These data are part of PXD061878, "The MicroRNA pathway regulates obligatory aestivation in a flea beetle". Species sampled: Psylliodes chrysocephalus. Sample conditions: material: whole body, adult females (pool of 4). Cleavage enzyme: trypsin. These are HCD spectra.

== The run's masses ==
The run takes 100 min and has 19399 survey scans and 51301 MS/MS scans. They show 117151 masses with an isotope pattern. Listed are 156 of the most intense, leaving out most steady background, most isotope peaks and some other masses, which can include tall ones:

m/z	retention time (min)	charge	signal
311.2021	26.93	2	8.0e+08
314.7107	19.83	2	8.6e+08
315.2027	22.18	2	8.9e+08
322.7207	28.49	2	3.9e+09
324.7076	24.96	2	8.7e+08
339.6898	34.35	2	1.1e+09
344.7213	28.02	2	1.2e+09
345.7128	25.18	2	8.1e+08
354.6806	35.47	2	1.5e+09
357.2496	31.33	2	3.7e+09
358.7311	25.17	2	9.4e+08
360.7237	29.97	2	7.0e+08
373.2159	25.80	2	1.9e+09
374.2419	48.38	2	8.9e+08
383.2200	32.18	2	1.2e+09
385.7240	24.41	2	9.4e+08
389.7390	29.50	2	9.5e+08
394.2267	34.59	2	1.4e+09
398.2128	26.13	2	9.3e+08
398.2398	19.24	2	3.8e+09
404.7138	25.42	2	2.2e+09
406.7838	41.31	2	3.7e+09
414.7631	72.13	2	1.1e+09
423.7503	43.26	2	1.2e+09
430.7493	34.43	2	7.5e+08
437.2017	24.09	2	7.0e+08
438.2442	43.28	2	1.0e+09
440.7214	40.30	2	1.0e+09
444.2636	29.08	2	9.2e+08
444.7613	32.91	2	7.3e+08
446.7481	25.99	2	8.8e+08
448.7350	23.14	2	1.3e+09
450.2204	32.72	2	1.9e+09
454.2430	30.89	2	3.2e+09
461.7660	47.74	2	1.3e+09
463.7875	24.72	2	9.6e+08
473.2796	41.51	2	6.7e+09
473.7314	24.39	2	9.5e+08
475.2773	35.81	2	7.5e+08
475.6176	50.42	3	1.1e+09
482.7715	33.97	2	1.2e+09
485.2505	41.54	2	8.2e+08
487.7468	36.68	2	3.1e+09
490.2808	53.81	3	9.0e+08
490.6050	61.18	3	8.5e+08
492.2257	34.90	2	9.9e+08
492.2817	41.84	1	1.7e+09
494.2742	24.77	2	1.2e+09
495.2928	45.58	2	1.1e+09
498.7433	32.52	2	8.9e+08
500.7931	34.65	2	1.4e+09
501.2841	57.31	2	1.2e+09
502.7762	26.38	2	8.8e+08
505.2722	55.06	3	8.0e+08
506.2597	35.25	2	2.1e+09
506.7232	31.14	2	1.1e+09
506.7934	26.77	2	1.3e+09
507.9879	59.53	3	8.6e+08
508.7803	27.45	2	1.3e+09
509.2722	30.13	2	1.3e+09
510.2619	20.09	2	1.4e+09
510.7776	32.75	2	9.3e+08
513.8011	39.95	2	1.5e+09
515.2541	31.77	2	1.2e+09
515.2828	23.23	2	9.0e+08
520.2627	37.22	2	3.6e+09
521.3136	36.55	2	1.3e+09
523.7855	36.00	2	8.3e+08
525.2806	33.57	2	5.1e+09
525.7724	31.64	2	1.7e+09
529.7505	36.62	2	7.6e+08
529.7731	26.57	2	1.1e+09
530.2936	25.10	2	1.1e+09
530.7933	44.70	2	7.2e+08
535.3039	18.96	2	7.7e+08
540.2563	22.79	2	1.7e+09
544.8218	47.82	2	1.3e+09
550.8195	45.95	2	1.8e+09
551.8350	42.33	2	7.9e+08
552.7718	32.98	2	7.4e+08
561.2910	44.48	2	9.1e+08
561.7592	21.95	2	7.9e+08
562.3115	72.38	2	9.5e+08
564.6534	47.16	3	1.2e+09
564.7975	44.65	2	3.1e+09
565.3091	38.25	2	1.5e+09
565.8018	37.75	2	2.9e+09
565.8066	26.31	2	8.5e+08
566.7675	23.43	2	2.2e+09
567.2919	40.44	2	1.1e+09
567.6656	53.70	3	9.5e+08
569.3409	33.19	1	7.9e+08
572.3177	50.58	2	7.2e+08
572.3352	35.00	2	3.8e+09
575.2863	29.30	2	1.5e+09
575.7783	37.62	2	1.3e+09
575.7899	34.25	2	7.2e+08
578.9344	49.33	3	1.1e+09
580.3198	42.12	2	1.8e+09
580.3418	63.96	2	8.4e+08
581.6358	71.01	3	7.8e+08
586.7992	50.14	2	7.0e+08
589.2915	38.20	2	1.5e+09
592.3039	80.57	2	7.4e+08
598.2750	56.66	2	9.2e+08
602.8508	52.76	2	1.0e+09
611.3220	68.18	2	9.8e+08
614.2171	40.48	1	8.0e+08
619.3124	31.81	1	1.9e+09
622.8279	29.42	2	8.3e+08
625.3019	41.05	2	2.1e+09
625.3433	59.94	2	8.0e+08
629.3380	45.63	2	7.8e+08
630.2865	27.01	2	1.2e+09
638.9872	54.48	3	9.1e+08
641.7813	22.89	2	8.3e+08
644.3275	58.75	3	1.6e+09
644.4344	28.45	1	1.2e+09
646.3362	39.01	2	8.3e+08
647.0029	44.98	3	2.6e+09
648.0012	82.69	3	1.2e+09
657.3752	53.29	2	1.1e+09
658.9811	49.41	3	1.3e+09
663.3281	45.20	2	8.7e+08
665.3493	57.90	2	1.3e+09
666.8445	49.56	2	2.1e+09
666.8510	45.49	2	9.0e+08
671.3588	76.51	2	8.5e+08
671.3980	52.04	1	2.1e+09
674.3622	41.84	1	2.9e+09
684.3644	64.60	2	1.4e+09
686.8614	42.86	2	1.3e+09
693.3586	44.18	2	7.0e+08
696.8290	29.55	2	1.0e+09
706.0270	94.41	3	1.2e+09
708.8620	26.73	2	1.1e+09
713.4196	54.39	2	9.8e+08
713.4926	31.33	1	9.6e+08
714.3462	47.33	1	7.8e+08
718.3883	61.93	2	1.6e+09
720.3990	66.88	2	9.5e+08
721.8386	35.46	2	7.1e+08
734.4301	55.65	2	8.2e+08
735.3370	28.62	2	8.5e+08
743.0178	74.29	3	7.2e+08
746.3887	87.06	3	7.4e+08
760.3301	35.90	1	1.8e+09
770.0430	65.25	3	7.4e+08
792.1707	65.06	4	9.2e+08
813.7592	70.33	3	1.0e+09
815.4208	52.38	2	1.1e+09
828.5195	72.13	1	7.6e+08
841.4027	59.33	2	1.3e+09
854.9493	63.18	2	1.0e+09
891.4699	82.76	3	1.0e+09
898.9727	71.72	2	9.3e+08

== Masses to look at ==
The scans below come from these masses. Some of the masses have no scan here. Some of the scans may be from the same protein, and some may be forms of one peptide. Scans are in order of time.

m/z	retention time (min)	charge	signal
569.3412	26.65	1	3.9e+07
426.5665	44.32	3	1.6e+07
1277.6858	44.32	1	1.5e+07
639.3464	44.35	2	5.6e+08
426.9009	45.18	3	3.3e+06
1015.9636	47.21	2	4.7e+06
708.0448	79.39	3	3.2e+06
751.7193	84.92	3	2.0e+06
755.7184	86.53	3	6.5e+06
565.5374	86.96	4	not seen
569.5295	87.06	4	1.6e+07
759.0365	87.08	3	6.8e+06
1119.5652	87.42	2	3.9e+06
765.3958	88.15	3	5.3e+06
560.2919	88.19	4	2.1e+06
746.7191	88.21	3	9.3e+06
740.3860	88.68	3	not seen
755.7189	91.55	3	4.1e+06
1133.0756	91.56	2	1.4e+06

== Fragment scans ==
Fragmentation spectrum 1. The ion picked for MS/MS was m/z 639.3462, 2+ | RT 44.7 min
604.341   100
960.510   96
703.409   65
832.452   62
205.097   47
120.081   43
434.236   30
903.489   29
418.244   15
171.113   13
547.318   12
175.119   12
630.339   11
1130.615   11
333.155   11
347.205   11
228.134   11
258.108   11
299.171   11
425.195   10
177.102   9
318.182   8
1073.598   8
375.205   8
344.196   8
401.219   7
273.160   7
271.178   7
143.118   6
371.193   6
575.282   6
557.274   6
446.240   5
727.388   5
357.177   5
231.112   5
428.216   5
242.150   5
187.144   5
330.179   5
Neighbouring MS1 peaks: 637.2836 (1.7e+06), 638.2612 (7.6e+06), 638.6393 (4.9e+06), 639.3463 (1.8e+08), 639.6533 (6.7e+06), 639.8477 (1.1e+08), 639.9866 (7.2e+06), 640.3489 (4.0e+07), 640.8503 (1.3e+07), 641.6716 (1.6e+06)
Peptide candidates:
* FGLGAEVGISTAR (99%)
From: Uncharacterized protein (PSYICH_LOCUS665, A0A9P0CKB1)
Fragment matches: 604.34 [y6] | 960.51 [y10] | 703.41 [y7] | 832.45 [y8] | 205.10 [b2] | 120.08 [F immonium] | 434.24 [y4] | 903.49 [y9] | 418.24 [a5] | 171.11 [int. GL] | 547.32 [y5] | 175.12 [y1] | 630.34 [precursor-H2O^2+] | 1130.62 [y12] | 347.21 [y3] | 228.13 [int. GLG] | 258.11 [int. GAE] | 299.17 [int. GLGA] | 177.10 [a2] | 318.18 [b3] | 1073.60 [y11] | 375.21 [b4] | 143.12 [int. GL-CO] | 371.19 [int. LGAE] | 575.28 [b6] | 557.27 [b6-H2O] | 446.24 [b5] | 357.18 [int. GAEV] | 242.15 [int. LGA] | 330.18 [y3-NH3]

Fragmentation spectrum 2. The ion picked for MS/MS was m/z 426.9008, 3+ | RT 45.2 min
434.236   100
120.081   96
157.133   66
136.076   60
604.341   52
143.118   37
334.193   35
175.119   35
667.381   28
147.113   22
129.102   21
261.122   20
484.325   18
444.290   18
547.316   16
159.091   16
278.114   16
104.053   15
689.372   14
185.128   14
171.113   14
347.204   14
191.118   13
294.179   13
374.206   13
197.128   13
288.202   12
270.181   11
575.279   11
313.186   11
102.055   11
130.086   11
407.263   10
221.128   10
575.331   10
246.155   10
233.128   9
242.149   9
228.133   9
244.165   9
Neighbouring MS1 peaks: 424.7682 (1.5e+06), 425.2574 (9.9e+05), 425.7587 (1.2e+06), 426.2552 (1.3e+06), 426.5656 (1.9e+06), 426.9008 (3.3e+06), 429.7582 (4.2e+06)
Peptide candidates:
* FGLGAEVGISTAR via the M+1 peak (99%)
From: Uncharacterized protein (PSYICH_LOCUS665, A0A9P0CKB1)
Fragment matches: 434.24 [y4] | 120.08 [F immonium] | 604.34 [y6] | 175.12 [y1] | 547.32 [y5] | 347.20 [y3] | 270.18 [int. VGI] | 575.28 [b6] | 102.06 [E immonium] | 246.16 [y2] | 242.15 [int. LGA] | 228.13 [int. GLG]

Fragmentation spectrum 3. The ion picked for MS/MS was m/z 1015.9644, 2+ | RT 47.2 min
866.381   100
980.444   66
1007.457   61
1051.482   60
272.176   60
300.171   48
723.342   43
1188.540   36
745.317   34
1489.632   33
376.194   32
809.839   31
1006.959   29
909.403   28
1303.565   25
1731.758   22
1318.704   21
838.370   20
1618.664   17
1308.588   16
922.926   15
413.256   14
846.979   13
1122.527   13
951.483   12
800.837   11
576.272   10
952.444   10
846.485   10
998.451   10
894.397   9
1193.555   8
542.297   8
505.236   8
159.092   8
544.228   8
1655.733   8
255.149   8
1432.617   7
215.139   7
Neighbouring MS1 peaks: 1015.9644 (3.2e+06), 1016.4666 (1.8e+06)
Peptide candidates:
* WILEGEDHAAADFAEGGSR (99%)
From: Uncharacterized protein (PSYICH_LOCUS665, A0A9P0CKB1)
Fragment matches: 866.38 [y17^2+] | 980.44 [b8] | 1007.46 [precursor-NH3^2+] | 1051.48 [b9] | 272.18 [a2] | 300.17 [b2] | 723.34 [y7] | 1188.54 [y12] | 745.32 [y15^2+] | 1489.63 [y15] | 376.19 [y4] | 809.84 [y16^2+] | 1006.96 [precursor-H2O^2+] | 909.40 [y9] | 1303.57 [y13] | 1731.76 [y17] | 838.37 [y8] | 1618.66 [y16] | 1308.59 [b12] | 922.93 [y18^2+] | 413.26 [b3] | 1122.53 [b10] | 800.84 [y16-H2O^2+] | 576.27 [y6] | 1193.56 [b11] | 542.30 [b4] | 505.24 [y5] | 159.09 [W immonium] | 1655.73 [b15] | 1432.62 [y14]

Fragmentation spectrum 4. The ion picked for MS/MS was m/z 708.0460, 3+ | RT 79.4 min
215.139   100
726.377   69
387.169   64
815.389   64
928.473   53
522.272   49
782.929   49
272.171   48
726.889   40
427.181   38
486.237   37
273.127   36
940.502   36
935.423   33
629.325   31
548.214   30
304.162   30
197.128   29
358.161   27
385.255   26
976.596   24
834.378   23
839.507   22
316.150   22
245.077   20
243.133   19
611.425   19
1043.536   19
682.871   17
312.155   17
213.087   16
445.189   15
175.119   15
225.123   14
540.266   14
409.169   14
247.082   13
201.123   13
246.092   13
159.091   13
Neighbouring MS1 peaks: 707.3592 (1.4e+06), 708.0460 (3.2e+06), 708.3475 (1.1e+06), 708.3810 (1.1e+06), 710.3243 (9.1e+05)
Peptide candidates:
* EISDLLSMEQHIDLIIPR (99%)
From: Uncharacterized protein (PSYICH_LOCUS665, A0A9P0CKB1)
Fragment matches: 215.14 [a2] | 726.38 [y12^2+] | 782.93 [y13^2+] | 272.17 [y2] | 427.18 [b4-H2O] | 940.50 [y16^2+] | 385.26 [y3] | 976.60 [y8] | 316.15 [int. ISD] | 243.13 [b2] | 611.43 [y5] | 682.87 [y11^2+] | 312.16 [b3-H2O] | 445.19 [b4] | 175.12 [y1] | 225.12 [b2-H2O] | 540.27 [b5-H2O] | 201.12 [int. IS]

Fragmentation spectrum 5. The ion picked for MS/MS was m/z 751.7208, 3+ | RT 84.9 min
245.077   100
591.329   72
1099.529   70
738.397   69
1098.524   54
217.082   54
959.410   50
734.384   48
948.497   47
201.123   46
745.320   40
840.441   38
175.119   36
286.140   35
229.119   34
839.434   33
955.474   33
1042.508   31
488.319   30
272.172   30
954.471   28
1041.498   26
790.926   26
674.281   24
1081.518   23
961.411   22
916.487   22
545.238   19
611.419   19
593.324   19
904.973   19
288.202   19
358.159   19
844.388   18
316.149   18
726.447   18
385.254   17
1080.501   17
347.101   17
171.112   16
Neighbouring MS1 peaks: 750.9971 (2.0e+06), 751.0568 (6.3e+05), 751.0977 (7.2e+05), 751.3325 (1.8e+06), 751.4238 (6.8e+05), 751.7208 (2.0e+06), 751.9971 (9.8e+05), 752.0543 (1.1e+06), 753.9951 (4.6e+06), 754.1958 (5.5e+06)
Compared with scan 4, the neutral mass is about 131.02 Da heavier. The peaks in common include that scan's y1, y2, y3 and y5.
Peptide candidates:
* DEISDLLSM[Oxidation]EQHIDLIIPR (99%)
From: Uncharacterized protein (PSYICH_LOCUS665, A0A9P0CKB1)
Fragment matches: 245.08 [b2] | 217.08 [a2] | 734.38 [y12^2+] | 948.50 [y16^2+] | 175.12 [y1] | 272.17 [y2] | 790.93 [y13^2+] | 611.42 [y5] | 904.97 [y15^2+] | 358.16 [b3] | 316.15 [int. ISD] | 726.45 [y6] | 385.25 [y3]

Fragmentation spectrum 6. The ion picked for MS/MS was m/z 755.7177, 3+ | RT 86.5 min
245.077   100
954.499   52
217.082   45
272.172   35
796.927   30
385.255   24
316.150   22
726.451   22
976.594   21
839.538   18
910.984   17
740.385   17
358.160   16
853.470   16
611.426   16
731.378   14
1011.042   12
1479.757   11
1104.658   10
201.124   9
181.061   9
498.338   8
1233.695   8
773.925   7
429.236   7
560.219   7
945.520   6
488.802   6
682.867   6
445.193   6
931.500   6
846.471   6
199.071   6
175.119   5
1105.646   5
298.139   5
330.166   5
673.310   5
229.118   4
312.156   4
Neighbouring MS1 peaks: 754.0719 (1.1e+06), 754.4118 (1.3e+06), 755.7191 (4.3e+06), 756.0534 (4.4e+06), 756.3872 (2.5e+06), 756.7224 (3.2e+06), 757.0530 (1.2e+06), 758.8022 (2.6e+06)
Relative to scan 5, this peptide measures about 11.99 Da heavier. The peaks in common include that scan's b2, b3, y1, y2, y3, y5 and y6. Shifted by that mass, divided by the ion's charge: that scan's y12^2+ to 740.39, y13^2+ to 796.93, y15^2+ to 910.98, y16^2+ to 954.50.
Peptide candidates:
* DEISDLLS[Formyl]MEQHIDLIIPR (90%)
From: Uncharacterized protein (PSYICH_LOCUS665, A0A9P0CKB1)
Fragment matches: 245.08 [b2] | 954.50 [y16^2+] | 217.08 [a2] | 272.17 [y2] | 796.93 [y13^2+] | 385.26 [y3] | 316.15 [int. ISD] | 726.45 [y6] | 976.59 [y8] | 839.54 [y7] | 910.98 [y15^2+] | 740.39 [y12^2+] | 358.16 [b3] | 853.47 [y14^2+] | 611.43 [y5] | 731.38 [y12-H2O^2+] | 1011.04 [y17^2+] | 1479.76 [y12] | 1104.66 [y9] | 201.12 [int. IS] | 498.34 [y4] | 1233.70 [y10] | 429.24 [int. ISDL] | 560.22 [b5] | 488.80 [y8^2+] | 682.87 [y11^2+] | 445.19 [b4] | 175.12 [y1] | 298.14 [int. ISD-H2O] | 330.17 [a3] | 673.31 [b6] | 229.12 [int. DL]

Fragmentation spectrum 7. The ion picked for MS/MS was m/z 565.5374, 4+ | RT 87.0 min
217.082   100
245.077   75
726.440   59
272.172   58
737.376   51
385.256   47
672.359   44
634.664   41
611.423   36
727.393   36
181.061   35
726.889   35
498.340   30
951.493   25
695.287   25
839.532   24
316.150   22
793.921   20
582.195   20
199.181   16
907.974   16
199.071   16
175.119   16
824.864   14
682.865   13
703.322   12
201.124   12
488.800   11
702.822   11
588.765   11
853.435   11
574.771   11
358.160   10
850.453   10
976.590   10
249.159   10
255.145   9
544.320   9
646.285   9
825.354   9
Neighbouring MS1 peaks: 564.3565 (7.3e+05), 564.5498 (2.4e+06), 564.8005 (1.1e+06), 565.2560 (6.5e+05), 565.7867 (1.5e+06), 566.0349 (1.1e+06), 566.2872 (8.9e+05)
Against scan 5, this peptide measures about 5.98 Da heavier. Shared peaks include scan 5's b2, b3, y1, y2, y3 and y5. Moved by the same mass, divided by the ion's charge: scan 5's y15^2+ to 907.97, y16^2+ to 951.49.
Peptide candidates:
* DEISDLLSMEQHIDLIIPR, carrying a sodium ion in place of a proton (+21.982 Da) at an undetermined site (90%)
From: Uncharacterized protein (PSYICH_LOCUS665, A0A9P0CKB1)
Fragment matches: 217.08 [a2] | 245.08 [b2] | 272.17 [y2] | 385.26 [y3] | 672.36 [y17^3+] | 634.66 [y16^3+] | 611.42 [y5] | 498.34 [y4] | 951.49 [y16^2+] | 695.29 [b6] | 839.53 [y7] | 582.20 [b5] | 907.97 [y15^2+] | 175.12 [y1] | 824.86 [b14^2+] | 682.87 [y11^2+] | 201.12 [int. IS] | 488.80 [y8^2+] | 358.16 [b3] | 976.59 [y8] | 255.15 [y2-NH3] | 544.32 [y9-NH3^2+]

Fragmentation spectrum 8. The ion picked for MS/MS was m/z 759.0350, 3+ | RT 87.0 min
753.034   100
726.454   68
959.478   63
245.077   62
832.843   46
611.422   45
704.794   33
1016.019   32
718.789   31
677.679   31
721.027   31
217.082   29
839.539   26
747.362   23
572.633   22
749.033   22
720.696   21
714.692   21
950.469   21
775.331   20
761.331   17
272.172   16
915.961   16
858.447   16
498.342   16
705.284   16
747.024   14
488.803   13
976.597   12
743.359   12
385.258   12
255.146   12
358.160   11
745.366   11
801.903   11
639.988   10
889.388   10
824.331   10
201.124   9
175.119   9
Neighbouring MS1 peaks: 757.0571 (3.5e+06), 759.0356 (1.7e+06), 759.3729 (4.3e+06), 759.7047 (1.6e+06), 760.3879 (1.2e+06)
Against scan 6, this peptide measures about 9.95 Da heavier. Recurring here: that scan's y2, y3, y4, y5, y6, y7, y8 and y8^2+. Moved by the same mass, divided by the ion's charge: that scan's y12^2+ to 745.37, y13^2+ to 801.90, y14^2+ to 858.45, y15^2+ to 915.96, y16^2+ to 959.48.
Peptide candidates:
* DEISDLLSMEQHIDLIIPR and a calcium ion in place of two protons (+37.947 Da), position not fixed by the fragments (90%)
From: Uncharacterized protein (PSYICH_LOCUS665, A0A9P0CKB1)
Fragment matches: 753.03 [precursor-H2O^3+] | 726.45 [y6] | 959.48 [y16^2+] | 245.08 [b2] | 832.84 [b14^2+] | 611.42 [y5] | 1016.02 [y17^2+] | 718.79 [b12^2+] | 677.68 [y17^3+] | 721.03 [y18^3+ iso1] | 217.08 [a2] | 839.54 [y7] | 720.70 [y18^3+] | 950.47 [y16-H2O^2+] | 775.33 [b13^2+] | 272.17 [y2] | 915.96 [y15^2+] | 858.45 [y14^2+] | 498.34 [y4] | 488.80 [y8^2+] | 976.60 [y8] | 385.26 [y3] | 255.15 [y2-NH3] | 358.16 [b3] | 745.37 [y12^2+] | 801.90 [y13^2+] | 639.99 [y16^3+] | 889.39 [b15^2+] | 824.33 [b14-NH3^2+] | 201.12 [int. IS] | 175.12 [y1]

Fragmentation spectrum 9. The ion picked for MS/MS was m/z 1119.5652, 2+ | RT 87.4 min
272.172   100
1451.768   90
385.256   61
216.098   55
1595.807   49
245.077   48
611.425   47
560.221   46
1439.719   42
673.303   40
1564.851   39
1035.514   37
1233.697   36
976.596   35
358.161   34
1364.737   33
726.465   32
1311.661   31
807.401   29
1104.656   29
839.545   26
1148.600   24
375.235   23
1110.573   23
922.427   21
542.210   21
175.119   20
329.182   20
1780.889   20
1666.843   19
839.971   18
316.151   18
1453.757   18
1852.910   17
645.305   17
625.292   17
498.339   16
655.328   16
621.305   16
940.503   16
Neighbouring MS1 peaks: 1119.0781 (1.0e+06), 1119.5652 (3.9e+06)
Peptide candidates:
* DEISDLLSMEQHIDLIIPR via the M+1 peak (90%)
From: Uncharacterized protein (PSYICH_LOCUS665, A0A9P0CKB1)
Fragment matches: 272.17 [y2] | 1451.77 [y12] | 385.26 [y3] | 245.08 [b2] | 611.43 [y5] | 560.22 [b5] | 673.30 [b6] | 1564.85 [y13] | 1233.70 [y10] | 976.60 [y8] | 358.16 [b3] | 1364.74 [y11] | 1104.66 [y9] | 1110.57 [precursor-NH3^2+] | 542.21 [b5-H2O] | 175.12 [y1] | 316.15 [int. ISD] | 1852.91 [b16] | 645.31 [a6] | 498.34 [y4] | 940.50 [y16^2+]

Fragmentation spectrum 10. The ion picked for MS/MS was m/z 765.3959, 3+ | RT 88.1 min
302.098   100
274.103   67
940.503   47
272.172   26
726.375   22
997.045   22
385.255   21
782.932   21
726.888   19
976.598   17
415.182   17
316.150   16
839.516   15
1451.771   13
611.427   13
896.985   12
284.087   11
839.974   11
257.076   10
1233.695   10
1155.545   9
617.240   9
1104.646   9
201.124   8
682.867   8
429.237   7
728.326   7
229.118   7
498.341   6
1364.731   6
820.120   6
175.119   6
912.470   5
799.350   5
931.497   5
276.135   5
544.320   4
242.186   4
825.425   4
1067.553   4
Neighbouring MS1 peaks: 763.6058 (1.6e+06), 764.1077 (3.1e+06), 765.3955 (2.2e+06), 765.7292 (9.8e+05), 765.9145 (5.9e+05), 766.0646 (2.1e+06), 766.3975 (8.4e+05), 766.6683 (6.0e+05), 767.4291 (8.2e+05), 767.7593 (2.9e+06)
Against scan 8, the neutral mass is about 19.08 Da heavier. The peaks in common include scan 8's y1, y2, y3, y4, y5 and y8. Shifted by that mass, divided by the ion's charge: that scan's b12^2+ to 728.33.
Peptide candidates:
* [Carbamidomethyl]-DEISDLLSMEQHIDLIIPR (70%)
From: Uncharacterized protein (PSYICH_LOCUS665, A0A9P0CKB1), if the peptide is right
Fragment matches: 302.10 [b2] | 274.10 [a2] | 940.50 [y16^2+] | 272.17 [y2] | 997.05 [y17^2+] | 385.26 [y3] | 782.93 [y13^2+] | 976.60 [y8] | 415.18 [b3] | 316.15 [int. ISD] | 1451.77 [y12] | 611.43 [y5] | 896.99 [y15^2+] | 284.09 [b2-H2O] | 1233.70 [y10] | 617.24 [b5] | 1104.65 [y9] | 201.12 [int. IS] | 682.87 [y11^2+] | 429.24 [int. ISDL] | 728.33 [b12^2+] | 229.12 [int. DL] | 498.34 [y4] | 1364.73 [y11] | 175.12 [y1] | 931.50 [y16-H2O^2+] | 544.32 [y9-NH3^2+]

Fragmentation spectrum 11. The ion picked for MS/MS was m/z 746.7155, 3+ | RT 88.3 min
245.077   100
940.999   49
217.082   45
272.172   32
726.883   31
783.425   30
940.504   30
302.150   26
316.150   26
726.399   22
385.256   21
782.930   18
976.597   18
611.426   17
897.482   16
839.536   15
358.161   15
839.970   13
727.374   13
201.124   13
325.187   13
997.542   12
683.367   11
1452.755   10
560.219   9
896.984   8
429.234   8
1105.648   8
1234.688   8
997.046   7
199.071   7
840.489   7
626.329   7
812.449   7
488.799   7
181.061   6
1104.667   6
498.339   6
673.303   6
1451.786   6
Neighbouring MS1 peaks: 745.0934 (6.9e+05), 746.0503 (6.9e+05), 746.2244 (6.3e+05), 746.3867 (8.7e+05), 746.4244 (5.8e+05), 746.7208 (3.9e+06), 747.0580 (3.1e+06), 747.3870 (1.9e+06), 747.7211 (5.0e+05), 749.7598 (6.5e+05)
Against scan 5, the neutral mass is about 15.02 Da lighter. Shared peaks include scan 5's b2, b3, y2, y3 and y5. Shifted by that mass, divided by the ion's charge: that scan's y12^2+ to 726.88, y13^2+ to 783.43, y15^2+ to 897.48, y16^2+ to 941.00.
Peptide candidates:
* DEISDLLSMEQ[Deamidated]HIDLIIPR (98%)
From: Uncharacterized protein (PSYICH_LOCUS665, A0A9P0CKB1)
Fragment matches: 245.08 [b2] | 941.00 [y16^2+] | 217.08 [a2] | 272.17 [y2] | 726.88 [y12^2+] | 783.43 [y13^2+] | 316.15 [int. ISD] | 385.26 [y3] | 976.60 [y8] | 611.43 [y5] | 897.48 [y15^2+] | 839.54 [y7] | 358.16 [b3] | 839.97 [y14^2+] | 201.12 [int. IS] | 997.54 [y17^2+] | 683.37 [y11^2+] | 1452.76 [y12] | 560.22 [b5] | 429.23 [int. ISDL] | 1105.65 [y9] | 1234.69 [y10] | 488.80 [y8^2+] | 498.34 [y4] | 673.30 [b6]

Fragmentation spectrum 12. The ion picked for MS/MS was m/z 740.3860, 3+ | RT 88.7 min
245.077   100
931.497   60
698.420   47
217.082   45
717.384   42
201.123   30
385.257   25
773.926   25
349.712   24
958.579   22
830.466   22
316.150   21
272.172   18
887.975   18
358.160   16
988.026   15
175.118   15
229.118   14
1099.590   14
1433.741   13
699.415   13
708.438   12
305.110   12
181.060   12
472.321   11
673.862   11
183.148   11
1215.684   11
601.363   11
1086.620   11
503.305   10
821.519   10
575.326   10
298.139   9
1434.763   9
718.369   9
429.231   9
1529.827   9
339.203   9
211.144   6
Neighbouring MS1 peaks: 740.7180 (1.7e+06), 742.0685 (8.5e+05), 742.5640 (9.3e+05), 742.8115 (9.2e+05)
Relative to scan 11, the neutral mass is about 18.99 Da lighter. Recurring here: that scan's b2, b3, y2 and y3. Shifted by that mass, divided by the ion's charge: that scan's y10 to 1215.68, y11^2+ to 673.86, y12 to 1433.74, y12^2+ to 717.38, y13^2+ to 773.93.
Peptide candidates:
* DEISDLLSMEQHID[Dehydrated]LIIPR (85%)
From: Uncharacterized protein (PSYICH_LOCUS665, A0A9P0CKB1)
Fragment matches: 245.08 [b2] | 931.50 [y16^2+] | 217.08 [a2] | 717.38 [y12^2+] | 201.12 [int. IS] | 385.26 [y3] | 773.93 [y13^2+] | 958.58 [y8] | 830.47 [y14^2+] | 316.15 [int. ISD] | 272.17 [y2] | 887.98 [y15^2+] | 358.16 [b3] | 988.03 [y17^2+] | 175.12 [y1] | 229.12 [int. DL] | 1433.74 [y12] | 708.44 [y6] | 673.86 [y11^2+] | 183.15 [int. IP-CO] | 1215.68 [y10] | 821.52 [y7] | 298.14 [int. ISD-H2O] | 429.23 [int. ISDL] | 1529.83 [y13-NH3] | 211.14 [int. IP]

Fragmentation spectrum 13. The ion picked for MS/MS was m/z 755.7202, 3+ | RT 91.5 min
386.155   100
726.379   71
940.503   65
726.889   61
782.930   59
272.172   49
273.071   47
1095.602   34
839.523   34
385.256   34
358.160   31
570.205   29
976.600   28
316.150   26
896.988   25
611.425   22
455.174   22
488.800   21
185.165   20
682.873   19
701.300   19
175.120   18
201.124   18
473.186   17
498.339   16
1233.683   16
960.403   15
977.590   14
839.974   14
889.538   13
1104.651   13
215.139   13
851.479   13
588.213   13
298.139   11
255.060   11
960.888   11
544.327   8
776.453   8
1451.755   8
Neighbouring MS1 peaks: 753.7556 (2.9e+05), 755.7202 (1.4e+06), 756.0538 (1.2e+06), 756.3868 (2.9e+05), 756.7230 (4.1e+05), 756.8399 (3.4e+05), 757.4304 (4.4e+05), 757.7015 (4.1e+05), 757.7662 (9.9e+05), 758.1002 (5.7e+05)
The same precursor as scan 6, but 5 min later. A modification may sit on another residue here, which would move the fragments between the two sites. Recurring here: that scan's y4, y5, y7, y8, y8^2+, y9, y10 and y11^2+.
Peptide candidates:
* [Formyl]-DEISDLLSMEQHIDLIIPR (90%)
From: Uncharacterized protein (PSYICH_LOCUS665, A0A9P0CKB1)
Fragment matches: 386.16 [b3] | 726.38 [y12^2+] | 940.50 [y16^2+] | 782.93 [y13^2+] | 272.17 [y2] | 273.07 [b2] | 839.52 [y7] | 385.26 [y3] | 358.16 [a3] | 570.21 [b5-H2O] | 976.60 [y8] | 316.15 [int. ISD] | 896.99 [y15^2+] | 611.43 [y5] | 455.17 [b4-H2O] | 488.80 [y8^2+] | 682.87 [y11^2+] | 701.30 [b6] | 175.12 [y1] | 201.12 [int. IS] | 473.19 [b4] | 498.34 [y4] | 1233.68 [y10] | 1104.65 [y9] | 588.21 [b5] | 298.14 [int. ISD-H2O] | 255.06 [b2-H2O] | 1451.76 [y12]

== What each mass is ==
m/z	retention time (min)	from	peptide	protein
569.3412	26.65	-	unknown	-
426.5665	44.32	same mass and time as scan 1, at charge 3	FGLGAEVGISTAR	Uncharacterized protein (A0A9P0CKB1)
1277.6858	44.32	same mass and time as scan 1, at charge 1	FGLGAEVGISTAR	Uncharacterized protein (A0A9P0CKB1)
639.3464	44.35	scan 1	FGLGAEVGISTAR	Uncharacterized protein (A0A9P0CKB1)
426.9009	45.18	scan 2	FGLGAEVGISTAR via the M+1 peak	Uncharacterized protein (A0A9P0CKB1)
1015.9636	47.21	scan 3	WILEGEDHAAADFAEGGSR	Uncharacterized protein (A0A9P0CKB1)
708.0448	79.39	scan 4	EISDLLSMEQHIDLIIPR	Uncharacterized protein (A0A9P0CKB1)
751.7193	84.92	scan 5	DEISDLLSM[Oxidation]EQHIDLIIPR	Uncharacterized protein (A0A9P0CKB1)
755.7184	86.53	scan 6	DEISDLLS[Formyl]MEQHIDLIIPR	Uncharacterized protein (A0A9P0CKB1)
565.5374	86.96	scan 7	DEISDLLSMEQHIDLIIPR, carrying a sodium ion in place of a proton (+21.982 Da) at an undetermined site	Uncharacterized protein (A0A9P0CKB1)
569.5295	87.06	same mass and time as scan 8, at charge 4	DEISDLLSMEQHIDLIIPR and a calcium ion in place of two protons (+37.947 Da), position not fixed by the fragments	Uncharacterized protein (A0A9P0CKB1)
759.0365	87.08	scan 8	DEISDLLSMEQHIDLIIPR with a calcium ion in place of two protons (+37.947 Da) (unlocalised)	Uncharacterized protein (A0A9P0CKB1)
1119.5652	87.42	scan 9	DEISDLLSMEQHIDLIIPR via the M+1 peak	Uncharacterized protein (A0A9P0CKB1)
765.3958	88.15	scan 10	[Carbamidomethyl]-DEISDLLSMEQHIDLIIPR (uncertain)	Uncharacterized protein (A0A9P0CKB1), if the peptide is right
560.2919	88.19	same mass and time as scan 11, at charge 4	DEISDLLSMEQ[Deamidated]HIDLIIPR	Uncharacterized protein (A0A9P0CKB1)
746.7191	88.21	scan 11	DEISDLLSMEQ[Deamidated]HIDLIIPR	Uncharacterized protein (A0A9P0CKB1)
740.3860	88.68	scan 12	DEISDLLSMEQHID[Dehydrated]LIIPR	Uncharacterized protein (A0A9P0CKB1)
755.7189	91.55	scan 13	[Formyl]-DEISDLLSMEQHIDLIIPR	Uncharacterized protein (A0A9P0CKB1)
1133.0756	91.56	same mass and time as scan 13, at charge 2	[Formyl]-DEISDLLSMEQHIDLIIPR	Uncharacterized protein (A0A9P0CKB1)

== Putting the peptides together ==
- Scans 1, 2, 3, 4, 5, 6, 7, 8, 9, 11, 12 and 13: 4 peptides of Uncharacterized protein (PSYICH_LOCUS665, A0A9P0CKB1). These scans cover residues 533-551, 604-616 and 633-651 of its 661 residues. Scan 10 may belong here too.